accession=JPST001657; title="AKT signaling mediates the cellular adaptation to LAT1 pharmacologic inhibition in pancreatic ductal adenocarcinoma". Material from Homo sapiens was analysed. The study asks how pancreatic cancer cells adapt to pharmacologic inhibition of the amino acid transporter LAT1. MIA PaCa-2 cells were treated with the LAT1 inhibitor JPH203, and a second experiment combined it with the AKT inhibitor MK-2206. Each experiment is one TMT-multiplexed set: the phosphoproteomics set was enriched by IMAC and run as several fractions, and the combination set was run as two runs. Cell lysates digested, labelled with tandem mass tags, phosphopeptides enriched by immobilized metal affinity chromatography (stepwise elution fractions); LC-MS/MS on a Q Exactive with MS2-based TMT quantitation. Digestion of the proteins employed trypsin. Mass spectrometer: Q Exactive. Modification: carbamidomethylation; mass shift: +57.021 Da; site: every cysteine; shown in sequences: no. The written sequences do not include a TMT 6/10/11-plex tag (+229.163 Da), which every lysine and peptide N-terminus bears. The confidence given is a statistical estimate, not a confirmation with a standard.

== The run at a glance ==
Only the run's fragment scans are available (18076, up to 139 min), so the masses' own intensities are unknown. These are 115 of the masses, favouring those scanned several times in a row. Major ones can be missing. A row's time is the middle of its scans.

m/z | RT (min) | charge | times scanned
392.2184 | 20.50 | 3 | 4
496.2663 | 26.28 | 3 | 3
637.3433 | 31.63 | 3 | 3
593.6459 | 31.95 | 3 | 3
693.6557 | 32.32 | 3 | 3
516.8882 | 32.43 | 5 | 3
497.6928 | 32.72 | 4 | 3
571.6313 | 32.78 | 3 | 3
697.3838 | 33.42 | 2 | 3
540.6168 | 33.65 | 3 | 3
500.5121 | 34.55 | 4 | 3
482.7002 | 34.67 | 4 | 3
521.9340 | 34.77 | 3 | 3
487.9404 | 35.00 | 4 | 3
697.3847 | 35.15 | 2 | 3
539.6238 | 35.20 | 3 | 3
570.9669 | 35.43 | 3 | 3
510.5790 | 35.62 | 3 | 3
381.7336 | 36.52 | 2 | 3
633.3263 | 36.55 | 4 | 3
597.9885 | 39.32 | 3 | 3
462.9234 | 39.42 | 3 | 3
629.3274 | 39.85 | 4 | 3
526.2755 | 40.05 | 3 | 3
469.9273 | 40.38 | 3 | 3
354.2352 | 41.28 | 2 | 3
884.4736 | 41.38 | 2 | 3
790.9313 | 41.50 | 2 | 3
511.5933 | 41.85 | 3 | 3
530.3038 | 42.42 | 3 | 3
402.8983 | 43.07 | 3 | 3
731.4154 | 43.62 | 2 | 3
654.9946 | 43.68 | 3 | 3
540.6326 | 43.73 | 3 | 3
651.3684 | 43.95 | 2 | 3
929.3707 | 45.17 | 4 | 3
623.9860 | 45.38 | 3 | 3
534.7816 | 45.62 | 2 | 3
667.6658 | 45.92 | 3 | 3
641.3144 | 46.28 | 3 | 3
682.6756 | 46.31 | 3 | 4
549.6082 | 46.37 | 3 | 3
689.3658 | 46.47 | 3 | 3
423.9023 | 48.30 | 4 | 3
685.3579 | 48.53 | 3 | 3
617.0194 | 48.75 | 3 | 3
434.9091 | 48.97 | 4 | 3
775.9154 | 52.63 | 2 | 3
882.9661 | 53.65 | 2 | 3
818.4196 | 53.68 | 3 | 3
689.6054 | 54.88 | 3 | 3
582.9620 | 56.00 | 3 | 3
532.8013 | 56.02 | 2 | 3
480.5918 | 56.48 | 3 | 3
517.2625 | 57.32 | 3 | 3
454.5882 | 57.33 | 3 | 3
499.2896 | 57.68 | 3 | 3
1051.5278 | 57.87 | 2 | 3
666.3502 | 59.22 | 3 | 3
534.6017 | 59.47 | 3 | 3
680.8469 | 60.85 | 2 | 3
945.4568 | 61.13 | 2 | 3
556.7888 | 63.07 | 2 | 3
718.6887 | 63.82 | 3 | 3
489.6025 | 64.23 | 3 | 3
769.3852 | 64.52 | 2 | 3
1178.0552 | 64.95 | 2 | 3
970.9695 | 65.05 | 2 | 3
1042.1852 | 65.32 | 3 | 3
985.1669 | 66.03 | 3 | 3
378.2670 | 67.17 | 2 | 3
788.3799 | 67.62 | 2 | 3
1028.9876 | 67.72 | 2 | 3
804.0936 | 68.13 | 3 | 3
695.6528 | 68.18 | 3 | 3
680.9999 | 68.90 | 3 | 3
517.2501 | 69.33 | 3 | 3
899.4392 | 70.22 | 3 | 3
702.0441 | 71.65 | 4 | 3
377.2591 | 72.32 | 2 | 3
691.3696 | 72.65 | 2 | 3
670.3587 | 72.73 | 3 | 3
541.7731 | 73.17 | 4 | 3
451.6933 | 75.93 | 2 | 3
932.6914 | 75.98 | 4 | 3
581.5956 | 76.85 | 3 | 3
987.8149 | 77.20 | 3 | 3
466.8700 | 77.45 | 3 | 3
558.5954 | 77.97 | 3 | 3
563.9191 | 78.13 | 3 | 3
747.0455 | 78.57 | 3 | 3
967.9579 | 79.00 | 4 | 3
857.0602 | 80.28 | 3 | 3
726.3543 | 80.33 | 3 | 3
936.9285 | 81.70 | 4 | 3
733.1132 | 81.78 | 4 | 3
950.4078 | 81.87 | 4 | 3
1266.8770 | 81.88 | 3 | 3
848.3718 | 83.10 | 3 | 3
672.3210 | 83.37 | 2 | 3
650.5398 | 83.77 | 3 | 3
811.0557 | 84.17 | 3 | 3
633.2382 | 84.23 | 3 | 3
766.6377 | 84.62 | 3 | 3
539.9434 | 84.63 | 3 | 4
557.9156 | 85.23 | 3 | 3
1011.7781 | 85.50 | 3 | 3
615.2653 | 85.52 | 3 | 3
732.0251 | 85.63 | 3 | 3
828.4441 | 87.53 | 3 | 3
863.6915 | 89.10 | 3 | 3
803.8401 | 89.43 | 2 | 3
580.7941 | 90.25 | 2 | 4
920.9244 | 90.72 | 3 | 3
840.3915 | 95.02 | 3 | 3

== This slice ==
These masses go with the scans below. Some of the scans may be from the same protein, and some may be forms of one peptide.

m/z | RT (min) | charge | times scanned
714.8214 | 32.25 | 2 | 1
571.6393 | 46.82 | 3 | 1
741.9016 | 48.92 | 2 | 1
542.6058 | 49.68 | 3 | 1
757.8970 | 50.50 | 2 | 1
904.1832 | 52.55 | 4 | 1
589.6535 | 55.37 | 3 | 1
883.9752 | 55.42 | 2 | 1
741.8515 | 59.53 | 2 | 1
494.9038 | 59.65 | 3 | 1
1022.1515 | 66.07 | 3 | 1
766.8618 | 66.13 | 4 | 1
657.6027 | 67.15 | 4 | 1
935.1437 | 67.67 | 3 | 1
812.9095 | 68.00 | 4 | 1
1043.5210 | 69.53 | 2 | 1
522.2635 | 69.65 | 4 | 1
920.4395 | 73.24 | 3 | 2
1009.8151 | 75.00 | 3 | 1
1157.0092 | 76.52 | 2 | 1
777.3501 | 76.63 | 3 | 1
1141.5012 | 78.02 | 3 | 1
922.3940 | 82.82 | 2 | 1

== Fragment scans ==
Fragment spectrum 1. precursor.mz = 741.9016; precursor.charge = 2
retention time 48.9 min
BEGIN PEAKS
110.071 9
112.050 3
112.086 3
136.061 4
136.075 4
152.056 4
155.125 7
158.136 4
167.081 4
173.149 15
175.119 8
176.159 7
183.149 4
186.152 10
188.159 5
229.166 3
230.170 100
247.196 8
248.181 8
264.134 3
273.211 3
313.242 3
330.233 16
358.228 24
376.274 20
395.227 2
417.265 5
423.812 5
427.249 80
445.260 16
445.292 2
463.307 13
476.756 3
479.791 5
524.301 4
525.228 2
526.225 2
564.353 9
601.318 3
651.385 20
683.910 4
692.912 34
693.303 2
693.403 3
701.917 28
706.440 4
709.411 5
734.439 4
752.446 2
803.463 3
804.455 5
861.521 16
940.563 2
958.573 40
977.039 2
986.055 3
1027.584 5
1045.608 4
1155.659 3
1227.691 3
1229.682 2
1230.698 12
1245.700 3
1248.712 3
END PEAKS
Possible identities:
- QS[Phospho]PPISTSK - 99%
Source protein: Dual specificity protein kinase TTK (TTK, P33981)
Ions assigned: cleaved tag 230.170 | a1 330.233 | b1 358.228 | y1 376.274 | PPIS internal 395.227 | b2-H3PO4 427.249 | y2-H2O 445.292 | y2 463.307 | y7++ 479.791 | b3-H3PO4 524.301 | b2 525.228 | y3 564.353 | y4 651.385 | precursor-H3PO4++ 692.912 | b5-H3PO4 734.439 | y6 861.521 | y7-H2O 940.563 | y7 958.573

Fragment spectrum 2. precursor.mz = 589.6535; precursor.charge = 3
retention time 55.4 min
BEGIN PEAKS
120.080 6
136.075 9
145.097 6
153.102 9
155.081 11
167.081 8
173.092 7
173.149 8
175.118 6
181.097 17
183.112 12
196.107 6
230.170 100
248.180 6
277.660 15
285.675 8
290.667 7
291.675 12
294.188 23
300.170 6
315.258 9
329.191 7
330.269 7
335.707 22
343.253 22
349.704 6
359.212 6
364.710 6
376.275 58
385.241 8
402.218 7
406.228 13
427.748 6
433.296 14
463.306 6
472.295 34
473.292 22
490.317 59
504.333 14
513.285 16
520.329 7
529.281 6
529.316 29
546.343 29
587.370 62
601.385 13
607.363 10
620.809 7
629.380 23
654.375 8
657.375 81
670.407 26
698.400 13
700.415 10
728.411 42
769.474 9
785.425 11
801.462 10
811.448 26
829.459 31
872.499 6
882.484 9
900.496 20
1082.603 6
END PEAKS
Possible identities:
- LEGQATAVT[Phospho]PNK - 99%
Source protein: Oxysterol-binding protein-related protein 11 (OSBPL11, Q9BXB4)
Ions assigned: AT-CO internal 145.097 | AT-H2O internal 155.081 | AT internal 173.092 | cleaved tag 230.170 | y3-NH3++ 285.675 | y3++ 294.188 | a1 315.258 | y4-H3PO4++ 335.707 | b1 343.253 | y1 376.275 | y5-H3PO4++ 385.241 | b2 472.295 | y2-NH3 473.292 | y2 490.317 | b3 529.316 | y3 587.370 | a4 629.380 | b4 657.375 | y4-H3PO4 670.407 | a5 700.415 | b5 728.411 | y5-H3PO4 769.474 | a6 801.462 | b6-H2O 811.448 | b6 829.459 | a7 872.499 | b7-H2O 882.484 | b7 900.496 | b9-H3PO4 1082.603

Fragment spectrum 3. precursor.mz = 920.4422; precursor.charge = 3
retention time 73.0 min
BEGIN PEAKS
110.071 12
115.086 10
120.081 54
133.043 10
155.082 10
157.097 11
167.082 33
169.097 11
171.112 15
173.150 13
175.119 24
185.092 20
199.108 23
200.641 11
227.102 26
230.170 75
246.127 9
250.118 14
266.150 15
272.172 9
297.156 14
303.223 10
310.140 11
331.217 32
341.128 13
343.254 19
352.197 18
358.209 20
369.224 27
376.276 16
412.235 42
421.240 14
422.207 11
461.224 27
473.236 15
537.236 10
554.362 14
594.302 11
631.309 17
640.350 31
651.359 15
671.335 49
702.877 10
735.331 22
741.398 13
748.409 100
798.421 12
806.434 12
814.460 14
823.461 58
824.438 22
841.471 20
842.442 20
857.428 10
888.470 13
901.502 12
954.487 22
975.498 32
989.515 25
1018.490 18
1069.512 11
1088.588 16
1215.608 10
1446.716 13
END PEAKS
Possible identities:
- TPPDTTFPEPTCLSAS[Phospho]PPNAPPR - 90%
Source protein: Rho GTPase-activating protein 10 (ARHGAP10, A1A4S6)
Ions assigned: imm F 120.081 | imm C(cam) 133.043 | y1 175.119 | cleaved tag 230.170 | APP internal 266.150 | y2 272.172 | a1 303.223 | PPD internal 310.140 | b1 331.217 | y3-NH3 352.197 | y3 369.224 | b4 640.350 | y6 651.359 | b5 741.398 | y7 748.409 | b6-H2O 824.438 | b6 842.442 | y9-H3PO4 888.470 | y10-H3PO4 975.498 | b7 989.515 | y11-H3PO4 1088.588 | b9 1215.608 | y14-H3PO4 1446.716

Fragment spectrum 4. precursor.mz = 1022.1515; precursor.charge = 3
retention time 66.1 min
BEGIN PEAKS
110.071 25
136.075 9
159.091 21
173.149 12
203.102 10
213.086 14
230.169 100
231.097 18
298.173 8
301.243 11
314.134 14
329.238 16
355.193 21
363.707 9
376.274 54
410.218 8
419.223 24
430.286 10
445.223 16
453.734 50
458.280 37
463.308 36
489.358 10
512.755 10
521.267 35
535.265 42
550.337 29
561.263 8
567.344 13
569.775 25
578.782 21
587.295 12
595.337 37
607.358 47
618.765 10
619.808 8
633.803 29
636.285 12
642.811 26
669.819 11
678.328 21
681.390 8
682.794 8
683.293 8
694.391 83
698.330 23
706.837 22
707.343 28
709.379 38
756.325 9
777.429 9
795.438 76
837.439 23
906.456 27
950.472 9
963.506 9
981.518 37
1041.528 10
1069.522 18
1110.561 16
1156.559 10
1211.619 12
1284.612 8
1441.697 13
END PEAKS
Possible identities:
- VEHNQS[Phospho]YSQAGITETEWTSGSSK - 99%
Source protein: Lamina-associated polypeptide 2, isoforms beta/gamma (TMPO, P42167)
Ions assigned: imm H 110.071 | imm Y 136.075 | imm W 159.091 | TE-CO internal 203.102 | TE-H2O internal 213.086 | cleaved tag 230.169 | TE internal 231.097 | b3++ 298.173 | a1 301.243 | b1 329.238 | b4++ 355.193 | y1 376.274 | b5-H2O++ 410.218 | b5++ 419.223 | a2 430.286 | b6-H3PO4++ 453.734 | b2 458.280 | y2 463.308 | b7-H3PO4++ 535.265 | y3 550.337 | a3 567.344 | b8-H3PO4++ 578.782 | b3 595.337 | y4 607.358 | b8-H2O++ 618.765 | b9-H3PO4++ 642.811 | b10-H3PO4++ 678.328 | a4 681.390 | b9-H2O++ 682.794 | b9-H2O++ isotope 683.293 | y5 694.391 | b11-H3PO4++ 706.837 | b11-H3PO4++ isotope 707.343 | b4 709.379 | y6-H2O 777.429 | y6 795.438 | b5 837.439 | b6-H3PO4 906.456 | y7-H2O 963.506 | y7 981.518 | b7-H3PO4 1069.522 | y8 1110.561 | b8-H3PO4 1156.559 | b9-H3PO4 1284.612 | y11 1441.697

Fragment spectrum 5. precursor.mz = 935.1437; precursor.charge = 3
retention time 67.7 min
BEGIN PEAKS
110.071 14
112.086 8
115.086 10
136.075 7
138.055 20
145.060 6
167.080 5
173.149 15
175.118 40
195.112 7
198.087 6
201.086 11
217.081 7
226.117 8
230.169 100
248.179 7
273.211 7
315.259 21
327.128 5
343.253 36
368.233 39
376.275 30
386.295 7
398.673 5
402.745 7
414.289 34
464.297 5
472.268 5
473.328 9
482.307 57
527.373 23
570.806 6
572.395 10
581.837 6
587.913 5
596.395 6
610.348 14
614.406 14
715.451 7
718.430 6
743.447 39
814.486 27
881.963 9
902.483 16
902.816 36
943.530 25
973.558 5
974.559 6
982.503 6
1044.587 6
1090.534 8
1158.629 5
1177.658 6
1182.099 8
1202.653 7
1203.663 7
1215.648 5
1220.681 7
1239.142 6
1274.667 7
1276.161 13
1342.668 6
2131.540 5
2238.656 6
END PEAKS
Possible identities:
- IAISEAEQSGAAEGTASVS[Phospho]PRPPIR - 95%
Source protein: Proline-rich protein 14 (PRR14, Q9BWN1)
Ions assigned: imm R-NH3 112.086 | SG internal 145.060 | y1 175.118 | PP internal 195.112 | EA internal 201.086 | SE internal 217.081 | cleaved tag 230.169 | a1 315.259 | b1 343.253 | y6++ 368.233 | a2 386.295 | y7-H3PO4++ 402.745 | b2 414.289 | y4-H2O 464.297 | y4 482.307 | b3 527.373 | y11-H3PO4++ 581.837 | b4-H2O 596.395 | y12-H3PO4++ 610.348 | b4 614.406 | a5 715.451 | y6-NH3 718.430 | b5 743.447 | b6 814.486 | y18-H3PO4++ 881.963 | precursor-H3PO4+++ 902.483 | precursor-H3PO4+++ isotope 902.816 | b7 943.530 | y24-H3PO4++ 1182.099 | b10 1215.648

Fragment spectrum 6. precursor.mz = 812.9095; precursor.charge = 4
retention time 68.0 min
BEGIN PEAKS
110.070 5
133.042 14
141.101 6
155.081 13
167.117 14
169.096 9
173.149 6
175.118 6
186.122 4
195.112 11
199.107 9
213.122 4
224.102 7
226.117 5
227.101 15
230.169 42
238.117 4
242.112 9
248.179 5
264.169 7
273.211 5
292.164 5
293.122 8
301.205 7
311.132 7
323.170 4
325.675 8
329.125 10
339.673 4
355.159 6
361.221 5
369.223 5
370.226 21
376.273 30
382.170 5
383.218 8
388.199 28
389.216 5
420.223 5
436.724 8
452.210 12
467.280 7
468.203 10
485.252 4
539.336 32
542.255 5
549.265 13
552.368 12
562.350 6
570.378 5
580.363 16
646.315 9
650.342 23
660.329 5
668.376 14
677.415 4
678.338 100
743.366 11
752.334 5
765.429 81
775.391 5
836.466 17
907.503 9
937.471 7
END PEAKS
Possible identities:
- AS[Phospho]PLPPPPPPPGAEPACPGSSAAAPEYK - 90%
Source protein: Putative RNA-binding protein 15B (RBM15B, Q8NDT2)
Ions assigned: imm C(cam) 133.042 | PA-CO internal 141.101 | PG internal 155.081 | PP-CO internal 167.117 | PA internal 169.096 | PP internal 195.112 | EP-CO internal 199.107 | PGS-H2O internal 224.102 | PGA internal 226.117 | EP internal 227.101 | cleaved tag 230.169 | PGS internal 242.112 | a1 273.211 | PPP internal 292.164 | b1 301.205 | PPGA internal 323.170 | PAC internal 329.125 | PGAE internal 355.159 | b2-H3PO4 370.226 | y1 376.273 | y4++ 383.218 | PPPP internal 389.216 | PPPGA internal 420.223 | PPGAE internal 452.210 | b3-H3PO4 467.280 | b2 468.203 | y2 539.336 | PPPGAE internal 549.265 | b4-H3PO4 580.363 | a4 650.342 | b4-H2O 660.329 | y3 668.376 | b5-H3PO4 677.415 | b4 678.338 | y4 765.429 | b5 775.391 | y5 836.466 | y6 907.503

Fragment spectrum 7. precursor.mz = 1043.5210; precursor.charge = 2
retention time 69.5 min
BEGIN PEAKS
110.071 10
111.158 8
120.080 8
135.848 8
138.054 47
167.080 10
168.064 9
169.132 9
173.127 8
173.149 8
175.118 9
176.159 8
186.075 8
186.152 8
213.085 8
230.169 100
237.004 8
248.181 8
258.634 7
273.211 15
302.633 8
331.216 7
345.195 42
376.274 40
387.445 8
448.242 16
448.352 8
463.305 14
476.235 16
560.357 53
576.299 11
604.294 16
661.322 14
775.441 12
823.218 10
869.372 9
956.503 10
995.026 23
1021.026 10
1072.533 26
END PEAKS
Possible identities:
- DMQGLS[Phospho]LDAASQPSK - 98%
Source protein: Multivesicular body subunit 12A (MVB12A, Q96EY5)
Ions assigned: cleaved tag 230.169 | b1 345.195 | y1 376.274 | a2 448.242 | y2 463.305 | b2 476.235 | y3 560.357 | a3 576.299 | b3 604.294 | y5 775.441 | b7-H3PO4 956.503

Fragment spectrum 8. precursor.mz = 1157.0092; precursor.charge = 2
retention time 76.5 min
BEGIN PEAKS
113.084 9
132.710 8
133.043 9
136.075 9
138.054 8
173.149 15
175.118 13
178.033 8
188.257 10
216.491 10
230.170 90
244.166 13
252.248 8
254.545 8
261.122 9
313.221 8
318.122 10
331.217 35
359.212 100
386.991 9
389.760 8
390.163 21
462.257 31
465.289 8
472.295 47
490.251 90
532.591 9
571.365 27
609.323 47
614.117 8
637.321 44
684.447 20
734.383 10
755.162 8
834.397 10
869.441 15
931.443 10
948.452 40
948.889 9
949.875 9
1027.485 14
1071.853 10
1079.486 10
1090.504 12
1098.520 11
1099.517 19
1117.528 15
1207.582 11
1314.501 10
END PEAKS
Possible identities:
- EMFPY[Phospho]EASTPTGISASCR - 55%
- EMFPYEAST[Phospho]PTGISASCR - 20%
- EMFPYEAS[Phospho]TPTGISASCR - 10%
Localization is not certain.
Source protein: Lamina-associated polypeptide 2, isoforms beta/gamma (TMPO, P42167)
Ions assigned (best match): imm C(cam) 133.043 | imm Y 136.075 | y1 175.118 | cleaved tag 230.170 | y2-NH3 318.122 | a1 331.217 | b1 359.212 | a2 462.257 | b2 490.251 | a3 609.323 | b3 637.321 | y9 948.452 | y12 1207.582

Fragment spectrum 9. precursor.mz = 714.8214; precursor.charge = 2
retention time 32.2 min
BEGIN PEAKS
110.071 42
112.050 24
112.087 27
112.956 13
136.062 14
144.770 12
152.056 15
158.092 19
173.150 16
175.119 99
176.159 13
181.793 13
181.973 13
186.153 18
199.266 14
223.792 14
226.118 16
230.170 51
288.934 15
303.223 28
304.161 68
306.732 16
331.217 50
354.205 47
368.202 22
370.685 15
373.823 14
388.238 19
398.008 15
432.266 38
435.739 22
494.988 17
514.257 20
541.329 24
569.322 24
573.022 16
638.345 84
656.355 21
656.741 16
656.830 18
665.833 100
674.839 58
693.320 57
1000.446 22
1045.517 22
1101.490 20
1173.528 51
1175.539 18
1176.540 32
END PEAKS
Possible identities:
- TTHS[Phospho]PYEER - 99%
Source protein: Putative RNA-binding protein 15B (RBM15B, Q8NDT2)
Ions assigned: imm H 110.071 | imm R-NH3 112.087 | y1-NH3 158.092 | y1 175.119 | cleaved tag 230.170 | a1 303.223 | y2 304.161 | b1 331.217 | b5-H3PO4++ 368.202 | b2 432.266 | b7-H3PO4++ 514.257 | a3 541.329 | b3 569.322 | b4-H3PO4 638.345 | precursor-H3PO4++ 665.833 | y5 693.320 | y8-H3PO4 1000.446

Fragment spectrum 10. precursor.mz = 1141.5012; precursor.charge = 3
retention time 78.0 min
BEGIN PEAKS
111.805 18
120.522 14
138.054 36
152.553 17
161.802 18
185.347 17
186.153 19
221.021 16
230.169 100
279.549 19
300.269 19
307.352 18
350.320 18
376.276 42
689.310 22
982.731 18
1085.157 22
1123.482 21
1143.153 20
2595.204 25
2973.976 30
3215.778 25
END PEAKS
Possible identities: no confident match

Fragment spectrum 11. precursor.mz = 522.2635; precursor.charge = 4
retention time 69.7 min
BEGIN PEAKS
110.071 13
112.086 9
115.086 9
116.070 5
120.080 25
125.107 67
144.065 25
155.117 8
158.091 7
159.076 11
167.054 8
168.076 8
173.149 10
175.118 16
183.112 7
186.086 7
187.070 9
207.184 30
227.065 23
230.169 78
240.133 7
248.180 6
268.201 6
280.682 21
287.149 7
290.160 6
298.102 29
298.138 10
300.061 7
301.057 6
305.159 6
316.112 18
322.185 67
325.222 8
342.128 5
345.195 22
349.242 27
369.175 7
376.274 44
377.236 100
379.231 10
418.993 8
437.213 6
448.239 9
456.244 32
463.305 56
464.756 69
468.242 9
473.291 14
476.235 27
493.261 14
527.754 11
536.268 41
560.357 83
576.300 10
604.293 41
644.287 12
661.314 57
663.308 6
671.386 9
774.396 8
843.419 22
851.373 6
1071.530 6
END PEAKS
Same neutral mass as scan 7, in a different charge state and at about the same time. The peaks in common include that scan's b1, b2, b3, y1, y2 and y3.
Possible identities:
- DMQGLS[Phospho]LDAASQPSK - 98%
Source protein: Multivesicular body subunit 12A (MVB12A, Q96EY5)
Ions assigned: cleaved tag 230.169 | y3++ 280.682 | b1 345.195 | y1 376.274 | a2 448.239 | y2 463.305 | b2 476.235 | y3 560.357 | a3 576.300 | b3 604.293 | b4-NH3 644.287 | b4 661.314 | y4-NH3 671.386 | b5 774.396 | b6-H3PO4 843.419 | b8-H3PO4 1071.530

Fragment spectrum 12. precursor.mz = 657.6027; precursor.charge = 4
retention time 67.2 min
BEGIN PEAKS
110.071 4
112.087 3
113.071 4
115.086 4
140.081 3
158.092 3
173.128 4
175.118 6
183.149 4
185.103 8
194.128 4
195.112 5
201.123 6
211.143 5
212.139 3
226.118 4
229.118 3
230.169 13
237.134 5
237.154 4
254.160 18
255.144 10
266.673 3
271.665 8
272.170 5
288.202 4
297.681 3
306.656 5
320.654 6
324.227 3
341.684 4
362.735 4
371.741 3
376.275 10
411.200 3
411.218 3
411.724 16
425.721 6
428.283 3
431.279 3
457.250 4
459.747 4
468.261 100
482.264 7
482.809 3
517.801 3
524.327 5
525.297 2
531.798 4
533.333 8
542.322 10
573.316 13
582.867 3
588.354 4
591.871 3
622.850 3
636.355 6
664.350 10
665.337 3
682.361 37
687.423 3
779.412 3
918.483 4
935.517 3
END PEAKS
Possible identities:
- SRS[Phospho]PLLVTVVESDPRPQGQPR - 95%
Source protein: Protein TASOR 2 (TASOR2, Q5VWN6)
Ions assigned: imm R-NH3 112.087 | y1-NH3 158.092 | VT-CO internal 173.128 | y1 175.118 | PL-CO internal 183.149 | VT internal 201.123 | PL internal 211.143 | PQ internal 226.118 | VE internal 229.118 | cleaved tag 230.169 | b2++ 237.154 | y2-H2O 254.160 | y2-NH3 255.144 | b3-H3PO4++ 271.665 | y2 272.170 | b3++ 320.654 | PLL internal 324.227 | y6++ 341.684 | PQGQ internal 411.200 | y7-NH3++ 411.218 | b5++ 425.721 | y4 457.250 | y8-NH3++ 459.747 | y8++ 468.261 | b6++ 482.264 | b7-H3PO4++ 482.809 | b7++ 531.798 | b8-H3PO4++ 533.333 | b3-H3PO4 542.322 | b8-H2O++ 573.316 | b9-H3PO4++ 582.867 | b9-H2O++ 622.850 | PRPQGQ internal 664.350 | y6-NH3 665.337 | y6 682.361 | y8-NH3 918.483 | y8 935.517

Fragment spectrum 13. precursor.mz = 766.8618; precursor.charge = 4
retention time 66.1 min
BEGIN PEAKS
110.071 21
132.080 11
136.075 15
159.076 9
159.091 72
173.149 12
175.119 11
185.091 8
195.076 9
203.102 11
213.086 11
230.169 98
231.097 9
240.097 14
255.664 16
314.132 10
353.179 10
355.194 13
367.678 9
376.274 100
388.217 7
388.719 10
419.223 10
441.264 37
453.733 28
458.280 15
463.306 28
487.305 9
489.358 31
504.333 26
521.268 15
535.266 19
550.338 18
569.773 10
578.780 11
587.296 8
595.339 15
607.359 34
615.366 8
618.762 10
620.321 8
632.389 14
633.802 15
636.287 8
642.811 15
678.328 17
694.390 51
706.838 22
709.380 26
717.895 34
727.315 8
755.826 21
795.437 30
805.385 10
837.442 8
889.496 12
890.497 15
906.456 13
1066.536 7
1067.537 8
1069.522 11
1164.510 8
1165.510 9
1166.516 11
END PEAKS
Same neutral mass as scan 4, at another charge and at about the same time. The peaks in common include scan 4's b5, b5++, y1, y2, y3, y4, y5 and y6.
Possible identities:
- VEHNQS[Phospho]YSQAGITETEWTSGSSK - 98%
Source protein: Lamina-associated polypeptide 2, isoforms beta/gamma (TMPO, P42167)
Ions assigned: imm H 110.071 | imm Y 136.075 | imm W 159.091 | TE-CO internal 203.102 | TE-H2O internal 213.086 | cleaved tag 230.169 | TE internal 231.097 | b4++ 355.194 | y1 376.274 | b5++ 419.223 | b6-H3PO4++ 453.733 | b2 458.280 | y2 463.306 | b7-H3PO4++ 535.266 | y3 550.338 | b8-H3PO4++ 578.780 | b3 595.339 | y4 607.359 | b8-H2O++ 618.762 | b9-H3PO4++ 642.811 | b10-H3PO4++ 678.328 | y5 694.390 | b11-H3PO4++ 706.838 | b4 709.380 | b10++ 727.315 | b11++ 755.826 | y6 795.437 | b5 837.442 | b6-H3PO4 906.456 | b7-H3PO4 1069.522

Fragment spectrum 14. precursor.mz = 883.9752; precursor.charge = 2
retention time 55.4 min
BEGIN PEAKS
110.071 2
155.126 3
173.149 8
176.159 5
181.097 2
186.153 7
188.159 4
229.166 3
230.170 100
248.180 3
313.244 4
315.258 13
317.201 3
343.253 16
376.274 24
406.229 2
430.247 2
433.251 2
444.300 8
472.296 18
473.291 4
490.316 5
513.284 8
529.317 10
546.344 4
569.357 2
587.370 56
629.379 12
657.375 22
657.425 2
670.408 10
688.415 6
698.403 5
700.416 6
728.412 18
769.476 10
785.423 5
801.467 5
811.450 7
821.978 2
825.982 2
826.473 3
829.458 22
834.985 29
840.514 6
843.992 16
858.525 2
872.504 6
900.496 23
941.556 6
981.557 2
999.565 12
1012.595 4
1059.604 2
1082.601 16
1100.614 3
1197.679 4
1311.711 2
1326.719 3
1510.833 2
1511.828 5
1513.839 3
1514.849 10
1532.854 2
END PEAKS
The same neutral mass as scan 2, at another charge and at about the same time. The peaks in common include that scan's b3, b4, b5, b6, b7, y1, y2 and y3.
Possible identities:
- LEGQATAVT[Phospho]PNK - 99%
Source protein: Oxysterol-binding protein-related protein 11 (OSBPL11, Q9BXB4)
Ions assigned: cleaved tag 230.170 | a1 315.258 | b1 343.253 | y1 376.274 | a2 444.300 | b2 472.296 | y2-NH3 473.291 | y2 490.316 | b3 529.317 | y3-H2O 569.357 | y3 587.370 | a4 629.379 | b4 657.375 | y4-H3PO4 670.408 | a5 700.416 | b5 728.412 | y5-H3PO4 769.476 | a6 801.467 | b6-H2O 811.450 | b6 829.458 | precursor-H3PO4++ 834.985 | y6-H3PO4 840.514 | a7 872.504 | b7 900.496 | y7-H3PO4 941.556 | b8-H2O 981.557 | b8 999.565 | y8-H3PO4 1012.595 | b9-H3PO4 1082.601 | y10-H3PO4 1197.679 | y11-H3PO4 1326.719

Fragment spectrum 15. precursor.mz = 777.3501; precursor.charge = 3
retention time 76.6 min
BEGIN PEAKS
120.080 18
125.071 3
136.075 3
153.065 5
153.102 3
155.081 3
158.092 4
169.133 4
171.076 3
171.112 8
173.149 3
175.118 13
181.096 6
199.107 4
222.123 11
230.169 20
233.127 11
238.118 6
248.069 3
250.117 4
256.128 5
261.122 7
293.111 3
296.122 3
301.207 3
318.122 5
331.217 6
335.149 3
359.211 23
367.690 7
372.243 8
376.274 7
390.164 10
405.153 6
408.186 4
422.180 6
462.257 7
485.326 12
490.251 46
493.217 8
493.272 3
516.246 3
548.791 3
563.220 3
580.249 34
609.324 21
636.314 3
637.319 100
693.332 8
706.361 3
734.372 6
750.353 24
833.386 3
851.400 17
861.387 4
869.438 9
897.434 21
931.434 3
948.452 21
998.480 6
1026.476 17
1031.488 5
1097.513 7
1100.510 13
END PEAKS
Possible identities:
- EM[Oxidation]FPYEAST[Phospho]PTGISASCR via the M+1 peak - 65%
- EMFP[Oxidation]Y[Phospho]EASTPTGISASCR via the M+1 peak - 25%
- EM[Oxidation]FPY[Phospho]EASTPTGISASCR via the M+1 peak - 5%
Localization is not certain.
Source protein: Lamina-associated polypeptide 2, isoforms beta/gamma (TMPO, P42167)
Ions assigned (best match): imm F 120.080 | imm Y 136.075 | y1-NH3 158.092 | y1 175.118 | cleaved tag 230.169 | PTG-H2O internal 238.118 | PTG internal 256.128 | y2-NH3 318.122 | a1 331.217 | y2 335.149 | b1 359.211 | PYE internal 390.164 | y3-NH3 405.153 | y3 422.180 | y4 493.217 | y10-H3PO4++ 516.246 | y5-NH3 563.220 | y5 580.249 | y6 693.332 | y7 750.353 | y8-H2O 833.386 | y8 851.400 | y9-NH3 931.434 | y9 948.452 | y10-H3PO4 1031.488

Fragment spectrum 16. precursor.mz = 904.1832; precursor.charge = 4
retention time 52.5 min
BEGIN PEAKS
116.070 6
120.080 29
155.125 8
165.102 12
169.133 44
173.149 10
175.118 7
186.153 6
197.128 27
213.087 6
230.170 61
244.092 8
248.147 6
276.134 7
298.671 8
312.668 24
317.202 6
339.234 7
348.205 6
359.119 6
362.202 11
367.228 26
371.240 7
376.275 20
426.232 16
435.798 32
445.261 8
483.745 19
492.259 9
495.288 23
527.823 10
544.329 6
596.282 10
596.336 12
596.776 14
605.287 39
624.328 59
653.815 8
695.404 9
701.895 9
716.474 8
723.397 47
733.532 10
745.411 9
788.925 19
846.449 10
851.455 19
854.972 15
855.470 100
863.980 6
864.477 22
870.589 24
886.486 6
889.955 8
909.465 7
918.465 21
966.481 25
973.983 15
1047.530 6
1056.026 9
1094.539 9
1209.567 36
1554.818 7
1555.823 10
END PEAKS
Possible identities:
- HQEVQDQDPVFQGSDSSGYQS[Phospho]DHKK - 95%
Source protein: DNA-directed RNA polymerase I subunit RPA43 (POLR1F, Q3B726)
Ions assigned: imm F 120.080 | PV-CO internal 169.133 | PV internal 197.128 | DP internal 213.087 | cleaved tag 230.170 | QD internal 244.092 | b2++ 248.147 | FQ internal 276.134 | b3++ 312.668 | a1 339.234 | DQD internal 359.119 | b4++ 362.202 | b1 367.228 | y1 376.275 | b5++ 426.232 | y3++ 435.798 | b6++ 483.745 | b2 495.288 | y5-H3PO4++ 527.823 | b8-H2O++ 596.282 | a3 596.336 | b8-NH3++ 596.776 | b8++ 605.287 | b3 624.328 | b9++ 653.815 | a4 695.404 | y8-H3PO4++ 701.895 | b4 723.397 | y2 733.532 | y9-H3PO4++ 745.411 | y10-H3PO4++ 788.925 | b5 851.455 | y3 870.589 | y12-H3PO4++ 889.955 | y13-H3PO4++ 918.465 | b6 966.481 | y15-H3PO4++ 1056.026 | b7 1094.539 | b8 1209.567

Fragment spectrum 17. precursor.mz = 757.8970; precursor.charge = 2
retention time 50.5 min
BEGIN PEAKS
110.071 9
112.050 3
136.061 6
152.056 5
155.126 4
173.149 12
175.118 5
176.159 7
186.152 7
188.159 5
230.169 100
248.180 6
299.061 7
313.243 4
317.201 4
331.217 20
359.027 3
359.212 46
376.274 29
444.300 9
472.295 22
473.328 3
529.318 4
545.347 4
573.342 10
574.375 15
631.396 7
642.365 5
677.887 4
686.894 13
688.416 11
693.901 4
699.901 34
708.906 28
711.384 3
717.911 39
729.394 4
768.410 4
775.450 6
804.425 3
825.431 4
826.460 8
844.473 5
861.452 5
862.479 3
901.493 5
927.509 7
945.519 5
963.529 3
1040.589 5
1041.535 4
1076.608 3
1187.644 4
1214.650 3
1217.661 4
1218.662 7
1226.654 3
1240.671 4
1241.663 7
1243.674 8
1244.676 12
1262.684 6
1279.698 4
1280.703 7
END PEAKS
Possible identities:
- ELTS[Phospho]SGGPTK - 90%
- ELT[Phospho]SSGGPTK - 5%
Localization is not certain.
Source protein: Nucleoporin SEH1 (SEH1L, Q96EE3)
Ions assigned (best match): cleaved tag 230.169 | a1 331.217 | b1 359.212 | y1 376.274 | a2 444.300 | b2 472.295 | a3 545.347 | b3 573.342 | y3 574.375 | y4 631.396 | b4-H3PO4 642.365 | y5 688.416 | precursor-H3PO4++ 708.906 | b5-H3PO4 729.394 | y6 775.450 | y7-H3PO4 844.473 | y8-H3PO4 945.519 | b9-H3PO4 1041.535

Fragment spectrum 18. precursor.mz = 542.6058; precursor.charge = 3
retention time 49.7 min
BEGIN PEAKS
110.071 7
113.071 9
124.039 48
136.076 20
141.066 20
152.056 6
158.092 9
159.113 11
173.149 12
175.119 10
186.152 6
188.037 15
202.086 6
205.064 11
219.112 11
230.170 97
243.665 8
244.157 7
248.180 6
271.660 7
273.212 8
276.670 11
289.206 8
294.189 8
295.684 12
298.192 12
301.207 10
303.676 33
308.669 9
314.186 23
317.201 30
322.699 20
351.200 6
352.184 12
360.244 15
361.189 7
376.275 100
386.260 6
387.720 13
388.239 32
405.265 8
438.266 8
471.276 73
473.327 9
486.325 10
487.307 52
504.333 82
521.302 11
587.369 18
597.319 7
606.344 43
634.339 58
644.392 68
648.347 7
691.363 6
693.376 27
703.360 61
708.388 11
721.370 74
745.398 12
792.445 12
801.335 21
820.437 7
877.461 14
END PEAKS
Possible identities:
- SAT[Phospho]YSVGM[Oxidation]QK - 98%
Source protein: Rhophilin-2 (RHPN2, Q8IUC4) (or a close relative)
Ions assigned: imm Y 136.076 | GM[Oxidation] internal 205.064 | cleaved tag 230.170 | y2-NH3++ 244.157 | a1 289.206 | b1 317.201 | a2 360.244 | y1 376.275 | b2 388.239 | b3-H3PO4 471.276 | y2-H2O 486.325 | y2-NH3 487.307 | y2 504.333 | y3-CH4SO 587.369 | b4-H3PO4 634.339 | y4-CH4SO 644.392 | y4-NH3 691.363 | y4 708.388 | b5-H3PO4 721.370 | b5-H2O 801.335 | b6-H3PO4 820.437 | b7-H3PO4 877.461

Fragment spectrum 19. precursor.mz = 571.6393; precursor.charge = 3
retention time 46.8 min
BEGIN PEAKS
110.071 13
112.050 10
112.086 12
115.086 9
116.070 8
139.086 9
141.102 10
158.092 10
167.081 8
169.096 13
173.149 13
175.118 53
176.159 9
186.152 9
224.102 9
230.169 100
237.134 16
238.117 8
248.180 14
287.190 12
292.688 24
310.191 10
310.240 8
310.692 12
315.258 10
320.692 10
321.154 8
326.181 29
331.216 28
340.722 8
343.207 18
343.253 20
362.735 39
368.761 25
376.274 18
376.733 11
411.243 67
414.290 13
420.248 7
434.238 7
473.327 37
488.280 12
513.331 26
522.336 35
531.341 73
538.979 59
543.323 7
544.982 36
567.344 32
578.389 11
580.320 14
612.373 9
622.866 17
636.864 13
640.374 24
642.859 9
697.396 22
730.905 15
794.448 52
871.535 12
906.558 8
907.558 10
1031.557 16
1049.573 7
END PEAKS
Possible identities:
- TPRPAS[Phospho]PGPSLPAR - 99%
Source protein: MICAL-like protein 2 (MICALL2, Q8IY33)
Ions assigned: imm R-NH3 112.086 | PA-CO internal 141.102 | y1-NH3 158.092 | PA internal 169.096 | y1 175.118 | cleaved tag 230.169 | b3++ 292.688 | y6++ 320.692 | y3-NH3 326.181 | b1 331.216 | y3 343.207 | b5++ 376.733 | b6-H3PO4++ 411.243 | b8-H3PO4++ 488.280 | precursor-H3PO4+++ 538.979 | y5 543.323 | b3-NH3 567.344 | b10-H3PO4++ 580.320 | b11-H3PO4++ 636.864 | y6 640.374 | y13-H3PO4++ 642.859 | y7 697.396 | y8 794.448 | y11-H3PO4 1031.557

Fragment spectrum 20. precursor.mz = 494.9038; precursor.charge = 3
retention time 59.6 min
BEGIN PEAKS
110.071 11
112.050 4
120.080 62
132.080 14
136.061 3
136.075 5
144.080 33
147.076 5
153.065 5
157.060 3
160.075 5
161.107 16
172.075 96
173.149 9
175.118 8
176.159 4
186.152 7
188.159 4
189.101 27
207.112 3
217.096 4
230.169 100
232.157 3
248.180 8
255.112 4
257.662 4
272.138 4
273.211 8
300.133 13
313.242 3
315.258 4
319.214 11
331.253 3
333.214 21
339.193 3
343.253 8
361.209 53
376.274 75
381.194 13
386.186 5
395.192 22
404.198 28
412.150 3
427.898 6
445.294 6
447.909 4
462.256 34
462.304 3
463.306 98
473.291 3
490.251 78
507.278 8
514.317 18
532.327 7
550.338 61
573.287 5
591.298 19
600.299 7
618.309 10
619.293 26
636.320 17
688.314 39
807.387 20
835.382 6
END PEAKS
Possible identities:
- MEES[Phospho]FSSK - 99%
Source protein: Lamina-associated polypeptide 2, isoforms beta/gamma (TMPO, P42167)
Ions assigned: imm F 120.080 | cleaved tag 230.169 | y2++ 232.157 | a1 333.214 | b1 361.209 | y1 376.274 | y2-H2O 445.294 | a2 462.256 | y2 463.306 | b2 490.251 | y3-H2O 532.327 | y3 550.338 | a3 591.298 | b3 619.293 | b4-H3PO4 688.314 | b5-H3PO4 835.382

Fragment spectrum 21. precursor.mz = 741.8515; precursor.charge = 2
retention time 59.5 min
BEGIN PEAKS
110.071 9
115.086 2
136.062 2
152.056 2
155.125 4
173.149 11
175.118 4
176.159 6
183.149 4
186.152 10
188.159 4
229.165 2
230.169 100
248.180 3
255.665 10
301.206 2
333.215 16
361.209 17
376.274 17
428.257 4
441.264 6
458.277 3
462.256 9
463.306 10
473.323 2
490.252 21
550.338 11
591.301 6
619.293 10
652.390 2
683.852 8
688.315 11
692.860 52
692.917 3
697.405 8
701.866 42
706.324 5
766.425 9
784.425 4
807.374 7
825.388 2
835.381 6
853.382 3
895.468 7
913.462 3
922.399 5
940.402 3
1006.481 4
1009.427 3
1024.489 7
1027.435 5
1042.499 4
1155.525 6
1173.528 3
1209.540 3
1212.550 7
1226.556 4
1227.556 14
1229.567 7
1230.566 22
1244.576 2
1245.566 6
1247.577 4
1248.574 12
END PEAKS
Same neutral mass as scan 20, at another charge and at about the same time. Shared peaks include scan 20's b1, b2, b3, y1, y2 and y3.
Possible identities:
- MEES[Phospho]FSSK - 98%
Source protein: Lamina-associated polypeptide 2, isoforms beta/gamma (TMPO, P42167)
Ions assigned: cleaved tag 230.169 | a1 333.215 | b1 361.209 | y1 376.274 | a2 462.256 | y2 463.306 | b2 490.252 | y3 550.338 | a3 591.301 | b3 619.293 | b4-H3PO4 688.315 | precursor-H3PO4++ 692.860 | y4 697.405 | y5-H3PO4 766.425 | b5-H3PO4 835.381 | y6-H3PO4 895.468

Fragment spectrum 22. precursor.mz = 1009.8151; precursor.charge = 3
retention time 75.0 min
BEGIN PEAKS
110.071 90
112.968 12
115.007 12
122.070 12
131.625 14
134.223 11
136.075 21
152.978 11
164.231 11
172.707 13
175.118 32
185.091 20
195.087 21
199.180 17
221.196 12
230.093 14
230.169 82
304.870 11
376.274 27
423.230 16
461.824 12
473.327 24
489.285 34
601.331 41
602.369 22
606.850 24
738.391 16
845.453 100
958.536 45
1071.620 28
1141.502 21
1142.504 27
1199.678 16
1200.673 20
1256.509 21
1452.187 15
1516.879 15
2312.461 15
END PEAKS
Possible identities:
- TGTLQDLIQHGS[Phospho]PIN[Deamidated]NECHPSLER via the M+1 peak - 65%
- TGTLQDLIQHGS[Phospho]PINNECHPSLER via the M+2 peak - 20%
The 1 Da shift has two readings: isotope or deamidation.
Source protein: Protein TASOR 2 (TASOR2, Q5VWN6)
Ions assigned (best match): imm H 110.071 | y1 175.118 | PS internal 185.091 | HG internal 195.087 | cleaved tag 230.169 | b3 489.285 | y5 601.331 | b4 602.369 | y6 738.391 | b6 845.453 | b7 958.536 | b8 1071.620 | y9 1141.502 | y9 isotope 1142.504 | b9 1199.678 | b9 isotope 1200.673

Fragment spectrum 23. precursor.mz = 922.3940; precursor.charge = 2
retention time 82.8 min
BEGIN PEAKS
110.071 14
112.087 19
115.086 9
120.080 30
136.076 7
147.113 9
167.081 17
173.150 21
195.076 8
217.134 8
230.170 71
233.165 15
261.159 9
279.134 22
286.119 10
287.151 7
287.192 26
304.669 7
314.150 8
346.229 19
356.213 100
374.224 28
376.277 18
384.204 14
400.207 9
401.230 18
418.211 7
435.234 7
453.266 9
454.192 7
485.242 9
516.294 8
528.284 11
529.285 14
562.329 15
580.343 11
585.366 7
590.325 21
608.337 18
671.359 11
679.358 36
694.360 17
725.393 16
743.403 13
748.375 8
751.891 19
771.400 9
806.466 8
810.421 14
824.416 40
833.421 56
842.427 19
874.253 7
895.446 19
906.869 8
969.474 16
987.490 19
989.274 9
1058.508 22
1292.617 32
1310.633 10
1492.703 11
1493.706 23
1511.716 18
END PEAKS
Possible identities:
- GS[Phospho]PHYFS[Phospho]PFRPY - 99%
Source protein: Serine/arginine-rich splicing factor 9 (SRSF9, Q13242)
Ions assigned: imm H 110.071 | imm R-NH3 112.087 | imm F 120.080 | imm Y 136.076 | cleaved tag 230.170 | y2 279.134 | b1 287.192 | b2-H3PO4 356.213 | PFR internal 401.230 | y3-NH3 418.211 | y3 435.234 | b3-H3PO4 453.266 | b2 454.192 | b4-H3PO4 590.325 | y5 679.358 | y6-H3PO4 748.375 | y7-H3PO4 895.446 | y8-H3PO4 1058.508 | y10-H3PO4 1292.617

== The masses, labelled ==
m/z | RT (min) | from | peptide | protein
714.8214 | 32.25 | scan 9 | TTHS[Phospho]PYEER | RBM15B
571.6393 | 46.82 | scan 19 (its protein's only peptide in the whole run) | TPRPAS[Phospho]PGPSLPAR | MICALL2 (rests on one peptide)
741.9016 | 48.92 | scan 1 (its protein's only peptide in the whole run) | QS[Phospho]PPISTSK | TTK (rests on one peptide)
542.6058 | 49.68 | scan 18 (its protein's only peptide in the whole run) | SAT[Phospho]YSVGM[Oxidation]QK | RHPN2 (or a close relative) (rests on one peptide)
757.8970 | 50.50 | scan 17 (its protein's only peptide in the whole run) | ELTS[Phospho]SGGPTK (site uncertain) | SEH1L (rests on one peptide)
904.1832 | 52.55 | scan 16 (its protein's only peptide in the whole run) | HQEVQDQDPVFQGSDSSGYQS[Phospho]DHKK | POLR1F (rests on one peptide)
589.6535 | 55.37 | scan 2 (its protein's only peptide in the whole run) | LEGQATAVT[Phospho]PNK | OSBPL11 (rests on one peptide)
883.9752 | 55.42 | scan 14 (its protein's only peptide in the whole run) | LEGQATAVT[Phospho]PNK | OSBPL11 (rests on one peptide)
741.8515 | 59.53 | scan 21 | MEES[Phospho]FSSK | TMPO
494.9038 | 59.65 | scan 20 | MEES[Phospho]FSSK | TMPO
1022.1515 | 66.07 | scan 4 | VEHNQS[Phospho]YSQAGITETEWTSGSSK | TMPO
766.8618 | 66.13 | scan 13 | VEHNQS[Phospho]YSQAGITETEWTSGSSK | TMPO
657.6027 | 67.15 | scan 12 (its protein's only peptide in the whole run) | SRS[Phospho]PLLVTVVESDPRPQGQPR | TASOR2 (rests on one peptide)
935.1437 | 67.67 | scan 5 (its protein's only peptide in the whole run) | IAISEAEQSGAAEGTASVS[Phospho]PRPPIR | PRR14 (rests on one peptide)
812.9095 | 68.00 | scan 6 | AS[Phospho]PLPPPPPPPGAEPACPGSSAAAPEYK | RBM15B
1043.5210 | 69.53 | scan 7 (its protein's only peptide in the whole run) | DMQGLS[Phospho]LDAASQPSK | MVB12A (rests on one peptide)
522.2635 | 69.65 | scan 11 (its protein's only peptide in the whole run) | DMQGLS[Phospho]LDAASQPSK | MVB12A (rests on one peptide)
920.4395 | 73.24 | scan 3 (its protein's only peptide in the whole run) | TPPDTTFPEPTCLSAS[Phospho]PPNAPPR | ARHGAP10 (rests on one peptide)
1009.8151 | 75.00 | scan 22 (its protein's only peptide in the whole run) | TGTLQDLIQHGS[Phospho]PIN[Deamidated]NECHPSLER via the M+1 peak (uncertain) | TASOR2 (rests on one peptide)
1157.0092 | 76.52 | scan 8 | EMFPY[Phospho]EASTPTGISASCR (site uncertain) | TMPO
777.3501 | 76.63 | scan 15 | EM[Oxidation]FPYEAST[Phospho]PTGISASCR via the M+1 peak (site uncertain) | TMPO
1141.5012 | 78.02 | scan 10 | unknown | -
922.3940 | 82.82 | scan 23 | GS[Phospho]PHYFS[Phospho]PFRPY | SRSF9

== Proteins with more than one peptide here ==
- Scans 4, 8, 13, 15, 20 and 21: 3 peptides of Lamina-associated polypeptide 2, isoforms beta/gamma (TMPO, P42167). These scans cover residues 217-239, 347-364 and 382-389 of its 454 residues.
- Scans 6 and 9: 2 peptides of Putative RNA-binding protein 15B (RBM15B, Q8NDT2). These scans cover residues 112-139 and 606-614 of its 890 residues.
- Scans 12 and 22: 2 peptides of Protein TASOR 2 (TASOR2, Q5VWN6). These scans cover residues 1014-1037 and 2035-2055 of its 2430 residues.